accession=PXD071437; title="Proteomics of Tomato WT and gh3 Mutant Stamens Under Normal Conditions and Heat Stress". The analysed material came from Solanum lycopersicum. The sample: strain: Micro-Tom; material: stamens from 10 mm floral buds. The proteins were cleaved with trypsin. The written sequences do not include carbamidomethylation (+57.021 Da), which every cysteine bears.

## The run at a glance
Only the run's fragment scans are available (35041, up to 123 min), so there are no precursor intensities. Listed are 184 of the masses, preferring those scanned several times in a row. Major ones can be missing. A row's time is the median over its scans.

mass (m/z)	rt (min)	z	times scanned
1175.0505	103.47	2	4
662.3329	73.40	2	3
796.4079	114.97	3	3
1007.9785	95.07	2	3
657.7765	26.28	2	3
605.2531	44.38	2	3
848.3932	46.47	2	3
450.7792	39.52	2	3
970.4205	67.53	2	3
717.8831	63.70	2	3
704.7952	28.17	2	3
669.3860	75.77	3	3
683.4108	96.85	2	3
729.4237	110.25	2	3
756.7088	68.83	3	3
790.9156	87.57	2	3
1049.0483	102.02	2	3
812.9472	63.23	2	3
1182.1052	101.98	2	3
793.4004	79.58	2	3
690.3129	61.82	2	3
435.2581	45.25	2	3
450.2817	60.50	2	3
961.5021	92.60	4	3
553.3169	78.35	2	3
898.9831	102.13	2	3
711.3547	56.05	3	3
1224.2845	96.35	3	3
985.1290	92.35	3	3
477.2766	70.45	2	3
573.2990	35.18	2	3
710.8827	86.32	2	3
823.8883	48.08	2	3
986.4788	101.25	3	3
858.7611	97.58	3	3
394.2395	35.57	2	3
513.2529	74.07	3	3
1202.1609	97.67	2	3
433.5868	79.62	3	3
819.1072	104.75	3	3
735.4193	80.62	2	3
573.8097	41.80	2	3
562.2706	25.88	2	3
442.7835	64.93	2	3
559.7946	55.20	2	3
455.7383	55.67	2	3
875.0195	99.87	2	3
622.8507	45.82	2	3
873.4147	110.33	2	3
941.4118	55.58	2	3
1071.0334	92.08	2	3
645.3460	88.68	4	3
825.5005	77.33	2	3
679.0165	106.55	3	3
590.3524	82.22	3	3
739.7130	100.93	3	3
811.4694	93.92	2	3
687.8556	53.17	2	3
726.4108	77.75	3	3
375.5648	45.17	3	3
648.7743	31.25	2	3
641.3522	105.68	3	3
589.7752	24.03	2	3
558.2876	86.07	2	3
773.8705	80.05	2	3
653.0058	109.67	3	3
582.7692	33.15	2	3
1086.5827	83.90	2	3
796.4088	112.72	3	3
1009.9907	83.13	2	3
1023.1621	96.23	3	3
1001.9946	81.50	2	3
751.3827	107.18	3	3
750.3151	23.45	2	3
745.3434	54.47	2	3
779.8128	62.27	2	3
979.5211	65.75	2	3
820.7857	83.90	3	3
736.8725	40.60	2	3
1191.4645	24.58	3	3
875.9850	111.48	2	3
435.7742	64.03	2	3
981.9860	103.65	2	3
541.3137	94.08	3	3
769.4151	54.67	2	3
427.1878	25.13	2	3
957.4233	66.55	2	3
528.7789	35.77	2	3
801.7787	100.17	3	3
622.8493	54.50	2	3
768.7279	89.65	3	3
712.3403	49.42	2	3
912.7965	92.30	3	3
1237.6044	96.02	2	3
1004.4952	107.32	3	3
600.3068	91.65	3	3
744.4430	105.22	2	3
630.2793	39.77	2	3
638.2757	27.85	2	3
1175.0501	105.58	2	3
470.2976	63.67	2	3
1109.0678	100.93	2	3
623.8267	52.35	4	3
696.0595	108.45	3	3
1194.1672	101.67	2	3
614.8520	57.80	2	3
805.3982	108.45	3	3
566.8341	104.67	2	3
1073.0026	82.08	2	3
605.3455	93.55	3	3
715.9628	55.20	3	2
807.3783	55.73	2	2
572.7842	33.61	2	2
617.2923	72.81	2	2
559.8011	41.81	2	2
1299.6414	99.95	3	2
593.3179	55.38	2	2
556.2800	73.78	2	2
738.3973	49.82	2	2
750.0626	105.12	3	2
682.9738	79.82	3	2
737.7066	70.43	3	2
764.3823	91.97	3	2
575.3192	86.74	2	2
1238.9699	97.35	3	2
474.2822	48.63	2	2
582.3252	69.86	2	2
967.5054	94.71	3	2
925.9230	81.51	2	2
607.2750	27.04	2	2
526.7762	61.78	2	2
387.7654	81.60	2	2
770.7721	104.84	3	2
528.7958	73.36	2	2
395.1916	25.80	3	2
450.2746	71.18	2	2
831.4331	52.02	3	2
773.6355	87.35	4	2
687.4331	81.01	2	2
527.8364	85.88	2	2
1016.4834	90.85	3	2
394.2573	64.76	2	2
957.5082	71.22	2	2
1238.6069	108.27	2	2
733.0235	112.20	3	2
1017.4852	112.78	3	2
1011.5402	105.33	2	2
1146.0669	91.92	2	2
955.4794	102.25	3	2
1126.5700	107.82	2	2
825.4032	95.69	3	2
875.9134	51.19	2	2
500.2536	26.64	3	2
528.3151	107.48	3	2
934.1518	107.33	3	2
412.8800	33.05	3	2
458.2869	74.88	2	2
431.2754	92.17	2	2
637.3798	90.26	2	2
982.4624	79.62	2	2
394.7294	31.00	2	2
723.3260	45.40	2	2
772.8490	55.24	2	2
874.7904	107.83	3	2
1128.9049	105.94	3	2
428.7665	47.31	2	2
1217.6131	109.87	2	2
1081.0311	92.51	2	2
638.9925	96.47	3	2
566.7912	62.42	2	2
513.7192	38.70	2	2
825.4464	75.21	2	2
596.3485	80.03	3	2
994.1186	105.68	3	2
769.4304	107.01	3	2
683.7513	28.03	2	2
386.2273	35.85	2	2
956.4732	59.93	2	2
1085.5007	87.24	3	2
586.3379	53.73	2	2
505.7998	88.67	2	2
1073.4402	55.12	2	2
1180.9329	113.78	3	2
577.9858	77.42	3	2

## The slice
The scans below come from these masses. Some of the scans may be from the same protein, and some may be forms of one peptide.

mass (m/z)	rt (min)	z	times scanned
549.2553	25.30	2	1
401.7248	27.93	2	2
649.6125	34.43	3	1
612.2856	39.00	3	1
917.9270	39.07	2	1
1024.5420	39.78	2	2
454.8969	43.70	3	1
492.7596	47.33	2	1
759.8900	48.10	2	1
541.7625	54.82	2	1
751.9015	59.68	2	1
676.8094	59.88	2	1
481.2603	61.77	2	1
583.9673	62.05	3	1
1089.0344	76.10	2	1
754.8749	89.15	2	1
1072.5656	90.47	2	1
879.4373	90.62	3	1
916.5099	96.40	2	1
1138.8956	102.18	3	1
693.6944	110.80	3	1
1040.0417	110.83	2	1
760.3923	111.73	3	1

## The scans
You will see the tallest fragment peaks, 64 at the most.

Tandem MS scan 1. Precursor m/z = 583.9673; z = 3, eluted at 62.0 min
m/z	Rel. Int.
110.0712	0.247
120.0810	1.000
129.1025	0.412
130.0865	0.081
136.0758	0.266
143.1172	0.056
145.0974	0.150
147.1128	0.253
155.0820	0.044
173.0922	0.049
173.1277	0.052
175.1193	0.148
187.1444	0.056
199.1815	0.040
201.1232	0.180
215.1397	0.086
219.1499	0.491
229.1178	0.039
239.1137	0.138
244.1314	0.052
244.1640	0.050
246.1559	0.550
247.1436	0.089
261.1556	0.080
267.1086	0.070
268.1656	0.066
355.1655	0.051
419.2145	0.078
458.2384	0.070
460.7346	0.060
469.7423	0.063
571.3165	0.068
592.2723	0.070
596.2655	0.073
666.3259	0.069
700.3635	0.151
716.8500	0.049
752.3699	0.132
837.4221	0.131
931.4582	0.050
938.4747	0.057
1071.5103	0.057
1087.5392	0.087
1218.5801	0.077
What it could be:
- FVATIMSERPDLENK [firm]
Annotated peaks: y1 (147.1128) | y2 (261.1556) | y9 (1087.5392) | y10 (1218.5801) | y11(2+) (666.3259) | y12(2+) (716.8500) | y13(2+) (752.3699) | b2 (247.1436) | y1-H2O (129.1025) | y1-NH3 (130.0865) | y2-NH3 (244.1314) | a2 (219.1499) | internal AT-CO (145.0974) | internal AT-H2O (155.0820) | internal AT (173.0922) | internal TI-CO (187.1444) | internal DL-CO (201.1232) | internal TI (215.1397) | internal DL (229.1178) | imm F (120.0810)

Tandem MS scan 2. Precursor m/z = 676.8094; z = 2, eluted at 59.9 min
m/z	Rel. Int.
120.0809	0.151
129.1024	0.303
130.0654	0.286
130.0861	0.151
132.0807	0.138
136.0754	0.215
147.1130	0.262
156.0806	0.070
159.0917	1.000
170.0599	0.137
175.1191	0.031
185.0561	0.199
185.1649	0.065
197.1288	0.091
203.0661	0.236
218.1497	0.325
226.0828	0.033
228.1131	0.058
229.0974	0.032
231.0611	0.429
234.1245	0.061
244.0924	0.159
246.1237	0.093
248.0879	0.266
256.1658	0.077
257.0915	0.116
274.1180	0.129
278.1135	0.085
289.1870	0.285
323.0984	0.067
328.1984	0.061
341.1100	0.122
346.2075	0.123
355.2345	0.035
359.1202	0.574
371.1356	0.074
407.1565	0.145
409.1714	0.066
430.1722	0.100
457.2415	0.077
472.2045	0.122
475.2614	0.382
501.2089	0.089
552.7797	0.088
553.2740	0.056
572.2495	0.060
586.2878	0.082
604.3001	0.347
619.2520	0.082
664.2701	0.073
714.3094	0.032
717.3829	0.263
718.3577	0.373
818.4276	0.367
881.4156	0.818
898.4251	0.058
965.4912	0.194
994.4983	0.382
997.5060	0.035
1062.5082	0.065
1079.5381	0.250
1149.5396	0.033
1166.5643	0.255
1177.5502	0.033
What it could be:
- DDQLYNEWAAK [firm]
Annotated peaks: y1 (147.1130) | y2 (218.1497) | y3 (289.1870) | y4 (475.2614) | y6 (718.3577) | y7 (881.4156) | y8 (994.4983) | b2 (231.0611) | b3 (359.1202) | b4 (472.2045) | y1-H2O (129.1024) | y1-NH3 (130.0861) | y9-H2O(2+) (552.7797) | y9-NH3(2+) (553.2740) | b3-H2O (341.1100) | a2 (203.0661) | internal DQ (244.0924) | internal YN (278.1135) | internal YNE (407.1565) | internal NEW (430.1722) | internal NEWA (501.2089) | imm Y (136.0754) | imm W (159.0917)
Likely co-fragmented peptide: WSNFTLEEQAK (2+, m/z 676.83): b2 (274.1180) | y3 (346.2075) | y6 (717.3829) | y7 (818.4276) | y8 (965.4912) | y9 (1079.5381) | y10 (1166.5643)

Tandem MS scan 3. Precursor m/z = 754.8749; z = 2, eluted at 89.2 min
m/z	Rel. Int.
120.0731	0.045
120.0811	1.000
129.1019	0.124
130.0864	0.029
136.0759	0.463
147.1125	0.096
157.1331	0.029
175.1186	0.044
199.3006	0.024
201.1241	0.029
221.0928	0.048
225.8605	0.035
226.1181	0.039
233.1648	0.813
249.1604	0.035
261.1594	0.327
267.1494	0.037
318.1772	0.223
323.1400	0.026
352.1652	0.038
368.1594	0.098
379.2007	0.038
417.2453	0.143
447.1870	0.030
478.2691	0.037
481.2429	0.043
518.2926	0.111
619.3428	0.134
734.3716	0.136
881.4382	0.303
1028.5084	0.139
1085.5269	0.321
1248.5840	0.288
What it could be:
- FLYGFFDTTVGNK [firm]
Annotated peaks: y1 (147.1125) | y3 (318.1772) | y4 (417.2453) | y5 (518.2926) | y6 (619.3428) | y7 (734.3716) | y8 (881.4382) | y9 (1028.5084) | y10 (1085.5269) | b2 (261.1594) | b4 (481.2429) | b11 (1248.5840) | y1-H2O (129.1019) | y1-NH3 (130.0864) | a2 (233.1648) | internal TV (201.1241) | internal YG (221.0928) | internal GFF (352.1652) | internal YGF (368.1594) | imm F (120.0811) | imm Y (136.0759)

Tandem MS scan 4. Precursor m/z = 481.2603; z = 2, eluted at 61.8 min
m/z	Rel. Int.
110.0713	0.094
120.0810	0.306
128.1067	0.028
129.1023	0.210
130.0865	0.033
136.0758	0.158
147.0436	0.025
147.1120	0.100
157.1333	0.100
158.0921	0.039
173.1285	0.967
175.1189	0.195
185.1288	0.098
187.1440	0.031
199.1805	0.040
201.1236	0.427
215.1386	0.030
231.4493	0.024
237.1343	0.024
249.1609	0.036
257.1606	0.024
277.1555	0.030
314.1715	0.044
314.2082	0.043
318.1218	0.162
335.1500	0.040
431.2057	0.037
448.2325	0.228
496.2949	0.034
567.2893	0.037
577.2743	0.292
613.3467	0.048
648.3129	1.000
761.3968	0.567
What it could be:
- SLIAELCR [firm]
Annotated peaks: y1 (175.1189) | y2 (335.1500) | y3 (448.2325) | y4 (577.2743) | y5 (648.3129) | y6 (761.3968) | b2 (201.1236) | b3 (314.2082) | y1-NH3 (158.0921) | y2-NH3 (318.1218) | y3-NH3 (431.2057) | a2 (173.1285) | internal IA-CO (157.1333) | internal IA (185.1288) | internal IAE (314.1715)

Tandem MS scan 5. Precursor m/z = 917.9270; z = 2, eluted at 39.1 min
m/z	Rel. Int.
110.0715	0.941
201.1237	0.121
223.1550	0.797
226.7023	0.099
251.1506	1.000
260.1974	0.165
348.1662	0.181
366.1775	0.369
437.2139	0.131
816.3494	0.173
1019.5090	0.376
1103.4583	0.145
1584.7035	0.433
What it could be:
- HLDATYDSAETQQDIK [good]
Annotated peaks: y2 (260.1974) | y9 (1019.5090) | y14 (1584.7035) | b2 (251.1506) | b3 (366.1775) | b4 (437.2139) | b7 (816.3494) | b10 (1103.4583) | b3-H2O (348.1662) | a2 (223.1550) | imm H (110.0715)

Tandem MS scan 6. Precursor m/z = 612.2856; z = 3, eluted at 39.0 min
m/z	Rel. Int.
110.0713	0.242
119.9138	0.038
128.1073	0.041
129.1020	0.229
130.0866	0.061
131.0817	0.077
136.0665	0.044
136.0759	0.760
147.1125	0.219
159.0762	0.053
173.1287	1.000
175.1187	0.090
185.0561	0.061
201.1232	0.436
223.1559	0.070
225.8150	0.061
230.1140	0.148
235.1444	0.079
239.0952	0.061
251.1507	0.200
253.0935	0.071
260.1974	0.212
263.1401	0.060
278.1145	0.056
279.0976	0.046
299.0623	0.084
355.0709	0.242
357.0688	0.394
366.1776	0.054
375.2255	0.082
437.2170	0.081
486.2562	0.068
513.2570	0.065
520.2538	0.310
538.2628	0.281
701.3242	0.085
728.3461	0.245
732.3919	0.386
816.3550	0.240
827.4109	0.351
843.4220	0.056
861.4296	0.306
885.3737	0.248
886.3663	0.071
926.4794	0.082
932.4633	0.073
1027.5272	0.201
Same neutral mass as scan 5, in a different charge state and at about the same time. The peaks in common include that scan's b2, b3, b4, b7 and y2.
What it could be:
- HLDATYDSAETQQDIK [firm]
Annotated peaks: y1 (147.1125) | y2 (260.1974) | y3 (375.2255) | y6 (732.3919) | y7 (861.4296) | y8 (932.4633) | b2 (251.1507) | b3 (366.1776) | b4 (437.2170) | b5 (538.2628) | b6 (701.3242) | b7 (816.3550) | y1-H2O (129.1020) | y1-NH3 (130.0866) | y4-NH3 (486.2562) | y7-H2O (843.4220) | b5-H2O (520.2538) | b8-H2O (885.3737) | a2 (223.1559) | internal SA-CO (131.0817) | internal SA (159.0762) | internal TQ (230.1140) | internal YD (279.0976) | imm H (110.0713) | imm Y (136.0759)

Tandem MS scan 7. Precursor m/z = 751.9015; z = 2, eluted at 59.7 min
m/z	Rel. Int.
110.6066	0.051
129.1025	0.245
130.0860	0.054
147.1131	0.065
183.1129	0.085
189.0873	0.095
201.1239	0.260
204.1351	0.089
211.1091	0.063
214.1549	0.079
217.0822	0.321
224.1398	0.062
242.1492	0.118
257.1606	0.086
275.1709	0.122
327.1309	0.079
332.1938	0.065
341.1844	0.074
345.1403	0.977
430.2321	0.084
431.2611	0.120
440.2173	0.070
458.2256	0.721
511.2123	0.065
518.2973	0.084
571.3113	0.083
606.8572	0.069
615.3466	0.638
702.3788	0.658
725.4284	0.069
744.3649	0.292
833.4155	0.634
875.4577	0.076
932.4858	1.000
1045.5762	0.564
What it could be:
- SEQLIVMSPSGVQK [firm]
Annotated peaks: y1 (147.1131) | y2 (275.1709) | y4 (431.2611) | y5 (518.2973) | y6 (615.3466) | y7 (702.3788) | y8 (833.4155) | y9 (932.4858) | y10 (1045.5762) | b2 (217.0822) | b3 (345.1403) | b4 (458.2256) | b5 (571.3113) | y1-H2O (129.1025) | y1-NH3 (130.0860) | y2-H2O (257.1606) | b3-H2O (327.1309) | b4-H2O (440.2173) | a2 (189.0873) | a4 (430.2321) | internal QL-CO (214.1549) | internal QL (242.1492) | internal PSGV (341.1844)

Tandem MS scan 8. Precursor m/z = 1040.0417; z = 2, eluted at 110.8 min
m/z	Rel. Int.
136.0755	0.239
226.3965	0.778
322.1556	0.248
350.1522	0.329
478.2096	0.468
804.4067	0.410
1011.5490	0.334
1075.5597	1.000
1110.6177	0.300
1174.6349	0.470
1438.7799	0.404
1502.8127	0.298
What it could be:
- YWQVTNLVGTLLGNTRPM[+15.9949] [good]
Annotated peaks: y7 (804.4067) | y10 (1075.5597) | y11 (1174.6349) | y14 (1502.8127) | b2 (350.1522) | b3 (478.2096) | a2 (322.1556) | imm Y (136.0755)

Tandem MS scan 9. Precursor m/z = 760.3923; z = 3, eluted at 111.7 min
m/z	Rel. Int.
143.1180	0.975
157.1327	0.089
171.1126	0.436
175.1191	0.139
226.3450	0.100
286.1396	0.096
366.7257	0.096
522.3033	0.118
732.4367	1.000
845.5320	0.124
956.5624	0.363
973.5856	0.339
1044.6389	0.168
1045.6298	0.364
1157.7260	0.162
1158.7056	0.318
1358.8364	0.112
What it could be: unidentified

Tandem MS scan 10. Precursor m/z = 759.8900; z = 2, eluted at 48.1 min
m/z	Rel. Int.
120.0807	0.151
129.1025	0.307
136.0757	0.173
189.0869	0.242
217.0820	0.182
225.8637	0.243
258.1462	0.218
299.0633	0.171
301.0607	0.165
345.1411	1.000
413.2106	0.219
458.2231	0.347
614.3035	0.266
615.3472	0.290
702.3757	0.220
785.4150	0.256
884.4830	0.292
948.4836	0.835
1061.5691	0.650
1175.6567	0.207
Against scan 7, this peptide measures about 15.98 Da heavier. Shared peaks include scan 7's b2, b3, b4, y6 and y7. Shifted by that mass: that scan's y9 to 948.4836, y10 to 1061.5691.
What it could be:
- SEQLIVM[+15.9949]SPSGVQK [good]
Annotated peaks: y6 (615.3472) | y7 (702.3757) | y9 (948.4836) | y10 (1061.5691) | b2 (217.0820) | b3 (345.1411) | b4 (458.2231) | y1-H2O (129.1025) | y2-NH3 (258.1462) | y8-CH4SO (785.4150) | y9-CH4SO (884.4830) | a2 (189.0869)

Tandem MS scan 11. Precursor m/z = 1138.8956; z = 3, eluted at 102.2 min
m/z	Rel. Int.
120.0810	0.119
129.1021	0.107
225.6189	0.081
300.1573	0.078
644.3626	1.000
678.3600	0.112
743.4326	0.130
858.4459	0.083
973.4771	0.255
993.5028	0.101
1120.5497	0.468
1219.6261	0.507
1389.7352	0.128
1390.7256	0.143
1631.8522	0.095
What it could be:
- ELQGHIWQTGFQNNELEGLVFDDVPSALEK as its M+1 isotope [good]
Annotated peaks: y6 (644.3626) | y7 (743.4326) | y8 (858.4459) | y9 (973.4771) | y10 (1120.5497) | y11 (1219.6261) | y13 (1389.7352) | y15 (1631.8522) | b6 (678.3600) | y1-H2O (129.1021) | internal LEG (300.1573) | imm F (120.0810)

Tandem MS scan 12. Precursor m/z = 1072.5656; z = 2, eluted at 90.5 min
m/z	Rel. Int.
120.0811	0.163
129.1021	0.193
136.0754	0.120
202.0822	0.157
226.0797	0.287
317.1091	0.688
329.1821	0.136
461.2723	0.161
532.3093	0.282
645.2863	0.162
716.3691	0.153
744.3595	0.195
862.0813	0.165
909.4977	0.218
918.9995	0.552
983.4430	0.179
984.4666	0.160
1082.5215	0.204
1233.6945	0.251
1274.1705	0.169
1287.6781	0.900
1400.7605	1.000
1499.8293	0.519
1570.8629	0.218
What it could be:
- SNDVSAAVISEPLTDIASNIK [good]
Annotated peaks: y4 (461.2723) | y5 (532.3093) | y12 (1287.6781) | y13 (1400.7605) | y14 (1499.8293) | y15 (1570.8629) | b2 (202.0822) | b3 (317.1091) | b7 (645.2863) | b8 (744.3595) | y1-H2O (129.1021) | internal VSAA (329.1821)

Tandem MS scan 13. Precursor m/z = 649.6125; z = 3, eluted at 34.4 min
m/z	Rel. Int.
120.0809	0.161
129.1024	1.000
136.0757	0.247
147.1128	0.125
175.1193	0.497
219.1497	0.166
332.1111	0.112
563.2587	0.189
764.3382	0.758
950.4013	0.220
What it could be:
- YKDSELNM[+15.9949]GENSCIDR [good]
Annotated peaks: y1 (175.1193) | y4 (563.2587) | y6 (764.3382) | y8 (950.4013) | internal DSE (332.1111) | imm Y (136.0757)

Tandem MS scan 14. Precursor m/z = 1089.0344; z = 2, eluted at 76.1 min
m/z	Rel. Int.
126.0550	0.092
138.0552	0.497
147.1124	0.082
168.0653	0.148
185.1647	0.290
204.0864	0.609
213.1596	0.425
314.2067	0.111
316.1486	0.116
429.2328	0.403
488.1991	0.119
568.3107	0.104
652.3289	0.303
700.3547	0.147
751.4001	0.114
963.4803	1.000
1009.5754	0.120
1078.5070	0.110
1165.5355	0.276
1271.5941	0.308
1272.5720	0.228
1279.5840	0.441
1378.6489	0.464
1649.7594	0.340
What it could be:
- LVTDVGDVVNSDPDVNDYLK [firm]
Annotated peaks: y1 (147.1124) | y5 (652.3289) | y6 (751.4001) | y8 (963.4803) | y9 (1078.5070) | y10 (1165.5355) | y11 (1279.5840) | y12 (1378.6489) | y15 (1649.7594) | b2 (213.1596) | b3 (314.2067) | b4 (429.2328) | b7 (700.3547) | a2 (185.1647) | internal VTD (316.1486)

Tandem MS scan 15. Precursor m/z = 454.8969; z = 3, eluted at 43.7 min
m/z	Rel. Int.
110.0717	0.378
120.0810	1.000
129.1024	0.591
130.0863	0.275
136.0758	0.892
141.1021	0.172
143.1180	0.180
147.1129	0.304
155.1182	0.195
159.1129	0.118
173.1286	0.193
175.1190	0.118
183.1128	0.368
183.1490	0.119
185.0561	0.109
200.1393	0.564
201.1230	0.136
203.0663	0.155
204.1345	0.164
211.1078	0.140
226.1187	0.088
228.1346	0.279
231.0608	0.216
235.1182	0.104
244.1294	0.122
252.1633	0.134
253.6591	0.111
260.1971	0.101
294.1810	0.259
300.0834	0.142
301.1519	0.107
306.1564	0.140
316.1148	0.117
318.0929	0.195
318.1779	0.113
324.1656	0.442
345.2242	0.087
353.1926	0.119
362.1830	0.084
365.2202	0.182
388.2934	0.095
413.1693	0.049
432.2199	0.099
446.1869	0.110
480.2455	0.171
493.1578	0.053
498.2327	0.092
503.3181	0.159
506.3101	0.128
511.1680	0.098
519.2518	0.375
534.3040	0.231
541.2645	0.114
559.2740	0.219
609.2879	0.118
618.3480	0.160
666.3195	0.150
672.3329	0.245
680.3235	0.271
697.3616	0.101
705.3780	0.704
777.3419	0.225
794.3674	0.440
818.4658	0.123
What it could be:
- SVHPIYFSNNGK [firm]
Annotated peaks: y1 (147.1129) | y2 (204.1345) | y3 (318.1779) | y4 (432.2199) | y5 (519.2518) | y6 (666.3195) | b3 (324.1656) | b5 (534.3040) | b6 (697.3616) | y1-H2O (129.1024) | y1-NH3 (130.0863) | y3-NH3 (301.1519) | b3-H2O (306.1564) | a2 (159.1129) | a5 (506.3101) | imm H (110.0717) | imm F (120.0810) | imm Y (136.0758)
Likely co-fragmented peptide: INAEDAFK (2+, m/z 454.23): b2 (228.1346) | y2 (294.1810) | y3 (365.2202) | y4 (480.2455) | y5 (609.2879) | y6 (680.3235) | y7 (794.3674)

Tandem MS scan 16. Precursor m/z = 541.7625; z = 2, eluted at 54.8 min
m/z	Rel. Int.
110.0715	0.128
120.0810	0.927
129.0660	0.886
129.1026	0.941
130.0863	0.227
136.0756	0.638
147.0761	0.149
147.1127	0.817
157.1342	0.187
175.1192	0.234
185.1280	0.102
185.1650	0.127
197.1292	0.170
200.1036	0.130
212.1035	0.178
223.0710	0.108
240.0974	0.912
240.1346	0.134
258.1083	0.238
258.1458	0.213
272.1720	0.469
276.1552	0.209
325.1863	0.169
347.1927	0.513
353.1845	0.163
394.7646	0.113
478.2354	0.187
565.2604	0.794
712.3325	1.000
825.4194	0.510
What it could be:
- EQIFSMAEK [firm]
Annotated peaks: y1 (147.1127) | y2 (276.1552) | y3 (347.1927) | y4 (478.2354) | y5 (565.2604) | y6 (712.3325) | y7 (825.4194) | b2 (258.1083) | y1-H2O (129.1026) | y1-NH3 (130.0863) | y2-H2O (258.1458) | b2-H2O (240.0974) | b3-H2O (353.1845) | imm F (120.0810)

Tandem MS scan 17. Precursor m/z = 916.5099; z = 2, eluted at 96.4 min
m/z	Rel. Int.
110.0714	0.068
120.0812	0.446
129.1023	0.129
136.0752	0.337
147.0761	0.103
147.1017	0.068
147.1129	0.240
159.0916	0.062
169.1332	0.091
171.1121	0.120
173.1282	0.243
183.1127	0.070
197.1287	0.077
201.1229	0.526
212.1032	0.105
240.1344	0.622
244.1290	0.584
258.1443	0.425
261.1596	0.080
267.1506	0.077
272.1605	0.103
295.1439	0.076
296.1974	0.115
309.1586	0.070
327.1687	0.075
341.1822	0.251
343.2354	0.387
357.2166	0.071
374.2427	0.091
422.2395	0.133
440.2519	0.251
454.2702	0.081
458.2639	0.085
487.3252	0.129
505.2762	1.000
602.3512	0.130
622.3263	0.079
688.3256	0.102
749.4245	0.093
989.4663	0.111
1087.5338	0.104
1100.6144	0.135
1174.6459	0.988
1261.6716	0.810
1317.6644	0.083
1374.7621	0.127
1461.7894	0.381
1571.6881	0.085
What it could be:
- VTGLSISPNTLFDIQVK [firm]
Annotated peaks: y1 (147.1129) | y3 (374.2427) | y4 (487.3252) | y5 (602.3512) | y6 (749.4245) | y10 (1174.6459) | y11 (1261.6716) | y12 (1374.7621) | y13 (1461.7894) | b2 (201.1229) | b3 (258.1443) | b5 (458.2639) | y1-H2O (129.1023) | y3-NH3 (357.2166) | b2-H2O (183.1127) | b3-H2O (240.1344) | b5-H2O (440.2519) | a2 (173.1282) | internal GL (171.1121) | internal PN (212.1032) | internal LF (261.1596) | internal TGL (272.1605) | internal PNTLFD (688.3256) | imm F (120.0812)

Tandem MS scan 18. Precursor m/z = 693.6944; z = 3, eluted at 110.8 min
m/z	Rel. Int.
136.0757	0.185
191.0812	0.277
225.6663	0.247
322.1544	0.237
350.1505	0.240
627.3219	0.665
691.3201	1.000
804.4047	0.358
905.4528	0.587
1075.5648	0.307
Same neutral mass as scan 8, at another charge and at about the same time. The peaks in common include that scan's b2, y7 and y10.
What it could be:
- YWQVTNLVGTLLGNTRPM[+15.9949] [good]
Annotated peaks: y6 (691.3201) | y7 (804.4047) | y10 (1075.5648) | b2 (350.1505) | b7 (905.4528) | y6-CH4SO (627.3219) | a2 (322.1544) | imm Y (136.0757)

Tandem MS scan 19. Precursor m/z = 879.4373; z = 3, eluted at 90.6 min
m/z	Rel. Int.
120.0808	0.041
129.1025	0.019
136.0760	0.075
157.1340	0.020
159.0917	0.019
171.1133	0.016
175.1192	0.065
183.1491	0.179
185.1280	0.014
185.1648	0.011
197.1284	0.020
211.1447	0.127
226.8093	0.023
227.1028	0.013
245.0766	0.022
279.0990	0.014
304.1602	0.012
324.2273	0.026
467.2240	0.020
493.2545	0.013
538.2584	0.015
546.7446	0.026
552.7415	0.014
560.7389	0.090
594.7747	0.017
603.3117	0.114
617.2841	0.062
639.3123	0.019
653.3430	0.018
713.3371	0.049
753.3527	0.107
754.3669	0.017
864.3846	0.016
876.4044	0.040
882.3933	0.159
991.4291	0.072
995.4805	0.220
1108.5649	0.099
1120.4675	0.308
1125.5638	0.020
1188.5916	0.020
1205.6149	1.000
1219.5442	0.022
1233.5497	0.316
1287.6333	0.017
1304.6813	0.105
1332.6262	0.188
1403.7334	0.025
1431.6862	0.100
What it could be:
- GIQGHGYYDELVVPIIENTAYER [firm]
Annotated peaks: y1 (175.1192) | y2 (304.1602) | y3 (467.2240) | y4 (538.2584) | y5 (639.3123) | y6 (753.3527) | y7 (882.3933) | y8 (995.4805) | y9 (1108.5649) | y10 (1205.6149) | y10(2+) (603.3117) | y11 (1304.6813) | y12 (1403.7334) | b2 (171.1133) | b5 (493.2545) | b7 (713.3371) | b8 (876.4044) | b9 (991.4291) | b10 (1120.4675) | b10(2+) (560.7389) | b11 (1233.5497) | b11(2+) (617.2841) | b12 (1332.6262) | b13 (1431.6862) | y7-H2O (864.3846) | y10-NH3 (1188.5916) | internal PI-CO (183.1491) | internal VP (197.1284) | internal PI (211.1447) | internal DE (245.0766) | internal YD (279.0990) | internal PII (324.2273) | imm Y (136.0760)

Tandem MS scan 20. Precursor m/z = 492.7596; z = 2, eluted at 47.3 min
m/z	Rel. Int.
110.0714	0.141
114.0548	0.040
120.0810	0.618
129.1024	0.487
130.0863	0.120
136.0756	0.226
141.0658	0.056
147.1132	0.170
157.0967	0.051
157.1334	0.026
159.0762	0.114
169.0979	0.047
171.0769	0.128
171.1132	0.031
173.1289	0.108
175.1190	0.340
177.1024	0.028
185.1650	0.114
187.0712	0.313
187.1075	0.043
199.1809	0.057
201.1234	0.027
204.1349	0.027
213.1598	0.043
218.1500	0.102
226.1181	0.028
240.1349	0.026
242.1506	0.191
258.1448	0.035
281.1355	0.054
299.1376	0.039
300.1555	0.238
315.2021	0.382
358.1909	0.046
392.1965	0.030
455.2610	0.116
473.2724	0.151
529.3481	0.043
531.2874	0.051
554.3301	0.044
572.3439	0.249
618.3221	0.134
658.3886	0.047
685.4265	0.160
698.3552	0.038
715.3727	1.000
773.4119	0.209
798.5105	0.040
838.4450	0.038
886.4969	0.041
What it could be:
- [+42.0106]-AGVPSNLER [firm]
Annotated peaks: y1 (175.1190) | y4 (531.2874) | y5 (618.3221) | y6 (715.3727) | y6(2+) (358.1909) | b1 (114.0548) | b2 (171.0769) | y6-NH3 (698.3552) | a3 (242.1506) | internal PSN (299.1376)
Likely co-fragmented peptide: GELLVGTPAK (2+, m/z 492.79): y1 (147.1132) | b2 (187.0712) | y2 (218.1500) | b3 (300.1555) | y3 (315.2021) | y5 (473.2724) | y6 (572.3439) | y7 (685.4265) | y8 (798.5105)

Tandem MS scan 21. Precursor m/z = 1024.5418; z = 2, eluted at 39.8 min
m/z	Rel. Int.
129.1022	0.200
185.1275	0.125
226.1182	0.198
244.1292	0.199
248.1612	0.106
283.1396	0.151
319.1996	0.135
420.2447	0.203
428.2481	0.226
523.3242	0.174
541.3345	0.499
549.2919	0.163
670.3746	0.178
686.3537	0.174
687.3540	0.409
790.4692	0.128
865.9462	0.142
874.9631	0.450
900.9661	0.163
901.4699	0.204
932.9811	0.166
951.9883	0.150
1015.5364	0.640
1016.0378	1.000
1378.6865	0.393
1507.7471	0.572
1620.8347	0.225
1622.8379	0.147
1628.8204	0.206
What it could be: no confident match

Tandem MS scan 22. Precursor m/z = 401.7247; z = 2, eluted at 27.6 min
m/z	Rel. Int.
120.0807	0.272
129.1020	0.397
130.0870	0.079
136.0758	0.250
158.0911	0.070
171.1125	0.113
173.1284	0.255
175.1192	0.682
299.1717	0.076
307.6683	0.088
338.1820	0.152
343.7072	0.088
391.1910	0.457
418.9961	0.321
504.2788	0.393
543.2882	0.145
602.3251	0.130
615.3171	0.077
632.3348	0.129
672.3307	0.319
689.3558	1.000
What it could be: unidentified

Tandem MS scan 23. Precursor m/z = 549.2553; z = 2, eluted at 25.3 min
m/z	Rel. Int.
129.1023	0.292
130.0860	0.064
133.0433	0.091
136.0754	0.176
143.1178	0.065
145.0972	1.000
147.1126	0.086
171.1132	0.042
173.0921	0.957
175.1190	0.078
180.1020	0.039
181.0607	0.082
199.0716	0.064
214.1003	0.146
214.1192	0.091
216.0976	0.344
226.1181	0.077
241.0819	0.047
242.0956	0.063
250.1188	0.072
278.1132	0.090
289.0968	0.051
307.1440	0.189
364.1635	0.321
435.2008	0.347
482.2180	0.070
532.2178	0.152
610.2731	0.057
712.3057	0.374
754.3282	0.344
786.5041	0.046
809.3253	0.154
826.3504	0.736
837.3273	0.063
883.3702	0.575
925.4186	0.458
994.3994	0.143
What it could be:
- TAVNYNAGCK [firm]
Annotated peaks: y1 (147.1126) | y2 (307.1440) | y3 (364.1635) | y4 (435.2008) | y6 (712.3057) | y7 (826.3504) | y8 (925.4186) | b2 (173.0921) | y1-H2O (129.1023) | y1-NH3 (130.0860) | y5-NH3 (532.2178) | y7-NH3 (809.3253) | a2 (145.0972) | internal AV-CO (143.1178) | internal AV (171.1132) | internal VN (214.1192) | internal NY-CO (250.1188) | internal NY (278.1132) | internal AGC (289.0968) | imm C(cam) (133.0433) | imm Y (136.0754)
Likely co-fragmented peptide: SQEGSQFCR (2+, m/z 549.74): y1 (175.1190) | b2 (216.0976) | y3 (482.2180) | y4 (610.2731) | y6 (754.3282) | y7 (883.3702)

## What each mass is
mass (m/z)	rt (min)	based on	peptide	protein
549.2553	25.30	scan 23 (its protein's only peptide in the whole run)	TAVNYNAGCK	STAS domain-containing protein (A0A3Q7I6D7) (rests on one peptide)
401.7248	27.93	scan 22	no label	-
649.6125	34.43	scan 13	YKDSELNM[+15.9949]GENSCIDR	TIM10
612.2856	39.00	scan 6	HLDATYDSAETQQDIK	Probable bifunctional methylthioribulose-1-phosphate dehydratase/enolase-phosphatase E1 (A0A3Q7HGY9)
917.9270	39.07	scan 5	HLDATYDSAETQQDIK	Probable bifunctional methylthioribulose-1-phosphate dehydratase/enolase-phosphatase E1 (A0A3Q7HGY9)
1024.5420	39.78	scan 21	no label	-
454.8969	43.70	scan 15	SVHPIYFSNNGK	Phytocyanin domain-containing protein (A0A3Q7FWH9)
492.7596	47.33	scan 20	[+42.0106]-AGVPSNLER	TIM10
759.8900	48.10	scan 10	SEQLIVM[+15.9949]SPSGVQK	Probable bifunctional methylthioribulose-1-phosphate dehydratase/enolase-phosphatase E1 (A0A3Q7HGY9)
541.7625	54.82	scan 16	EQIFSMAEK	TIM10
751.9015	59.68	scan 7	SEQLIVMSPSGVQK	Probable bifunctional methylthioribulose-1-phosphate dehydratase/enolase-phosphatase E1 (A0A3Q7HGY9)
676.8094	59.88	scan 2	DDQLYNEWAAK	Phytocyanin domain-containing protein (A0A3Q7FWH9)
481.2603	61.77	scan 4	SLIAELCR	Probable bifunctional methylthioribulose-1-phosphate dehydratase/enolase-phosphatase E1 (A0A3Q7HGY9)
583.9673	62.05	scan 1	FVATIMSERPDLENK	Alpha-1,4 glucan phosphorylase (A0A3Q7I2P2)
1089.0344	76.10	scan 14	LVTDVGDVVNSDPDVNDYLK	Alpha-1,4 glucan phosphorylase (A0A3Q7I2P2)
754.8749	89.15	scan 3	FLYGFFDTTVGNK	Probable bifunctional methylthioribulose-1-phosphate dehydratase/enolase-phosphatase E1 (A0A3Q7HGY9)
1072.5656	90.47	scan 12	SNDVSAAVISEPLTDIASNIK	Alpha-1,4 glucan phosphorylase (A0A3Q7I2P2)
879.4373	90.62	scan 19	GIQGHGYYDELVVPIIENTAYER	Probable bifunctional methylthioribulose-1-phosphate dehydratase/enolase-phosphatase E1 (A0A3Q7HGY9)
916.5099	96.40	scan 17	VTGLSISPNTLFDIQVK	Alpha-1,4 glucan phosphorylase (A0A3Q7I2P2)
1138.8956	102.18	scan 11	ELQGHIWQTGFQNNELEGLVFDDVPSALEK as its M+1 isotope	Probable bifunctional methylthioribulose-1-phosphate dehydratase/enolase-phosphatase E1 (A0A3Q7HGY9)
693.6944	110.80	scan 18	YWQVTNLVGTLLGNTRPM[+15.9949]	TIM10
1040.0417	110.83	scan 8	YWQVTNLVGTLLGNTRPM[+15.9949]	TIM10
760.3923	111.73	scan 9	no label	-

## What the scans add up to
- Scans 1, 12, 14 and 17: 4 peptides of Alpha-1,4 glucan phosphorylase (LOC101244113, A0A3Q7I2P2). These scans cover residues 10-30, 408-422, 552-568 and 625-644 of its 837 residues.
- Scans 2 and 15: 2 peptides of Phytocyanin domain-containing protein (A0A3Q7FWH9). These scans cover residues 39-49 and 80-91 of its 164 residues.
- Scans 3, 4, 5, 6, 7, 10, 11 and 19: 6 peptides of Probable bifunctional methylthioribulose-1-phosphate dehydratase/enolase-phosphatase E1 (LOC101257584, A0A3Q7HGY9). These scans cover residues 28-35, 62-75, 158-180, 298-313, 366-395 and 429-441 of its 508 residues.
- Scans 8, 13, 16, 18 and 20: 4 peptides of Mitochondrial import inner membrane translocase subunit (TIM10, Q9XGY1). These scans cover residues 2-19, 44-59 and 64-81 of its 81 residues.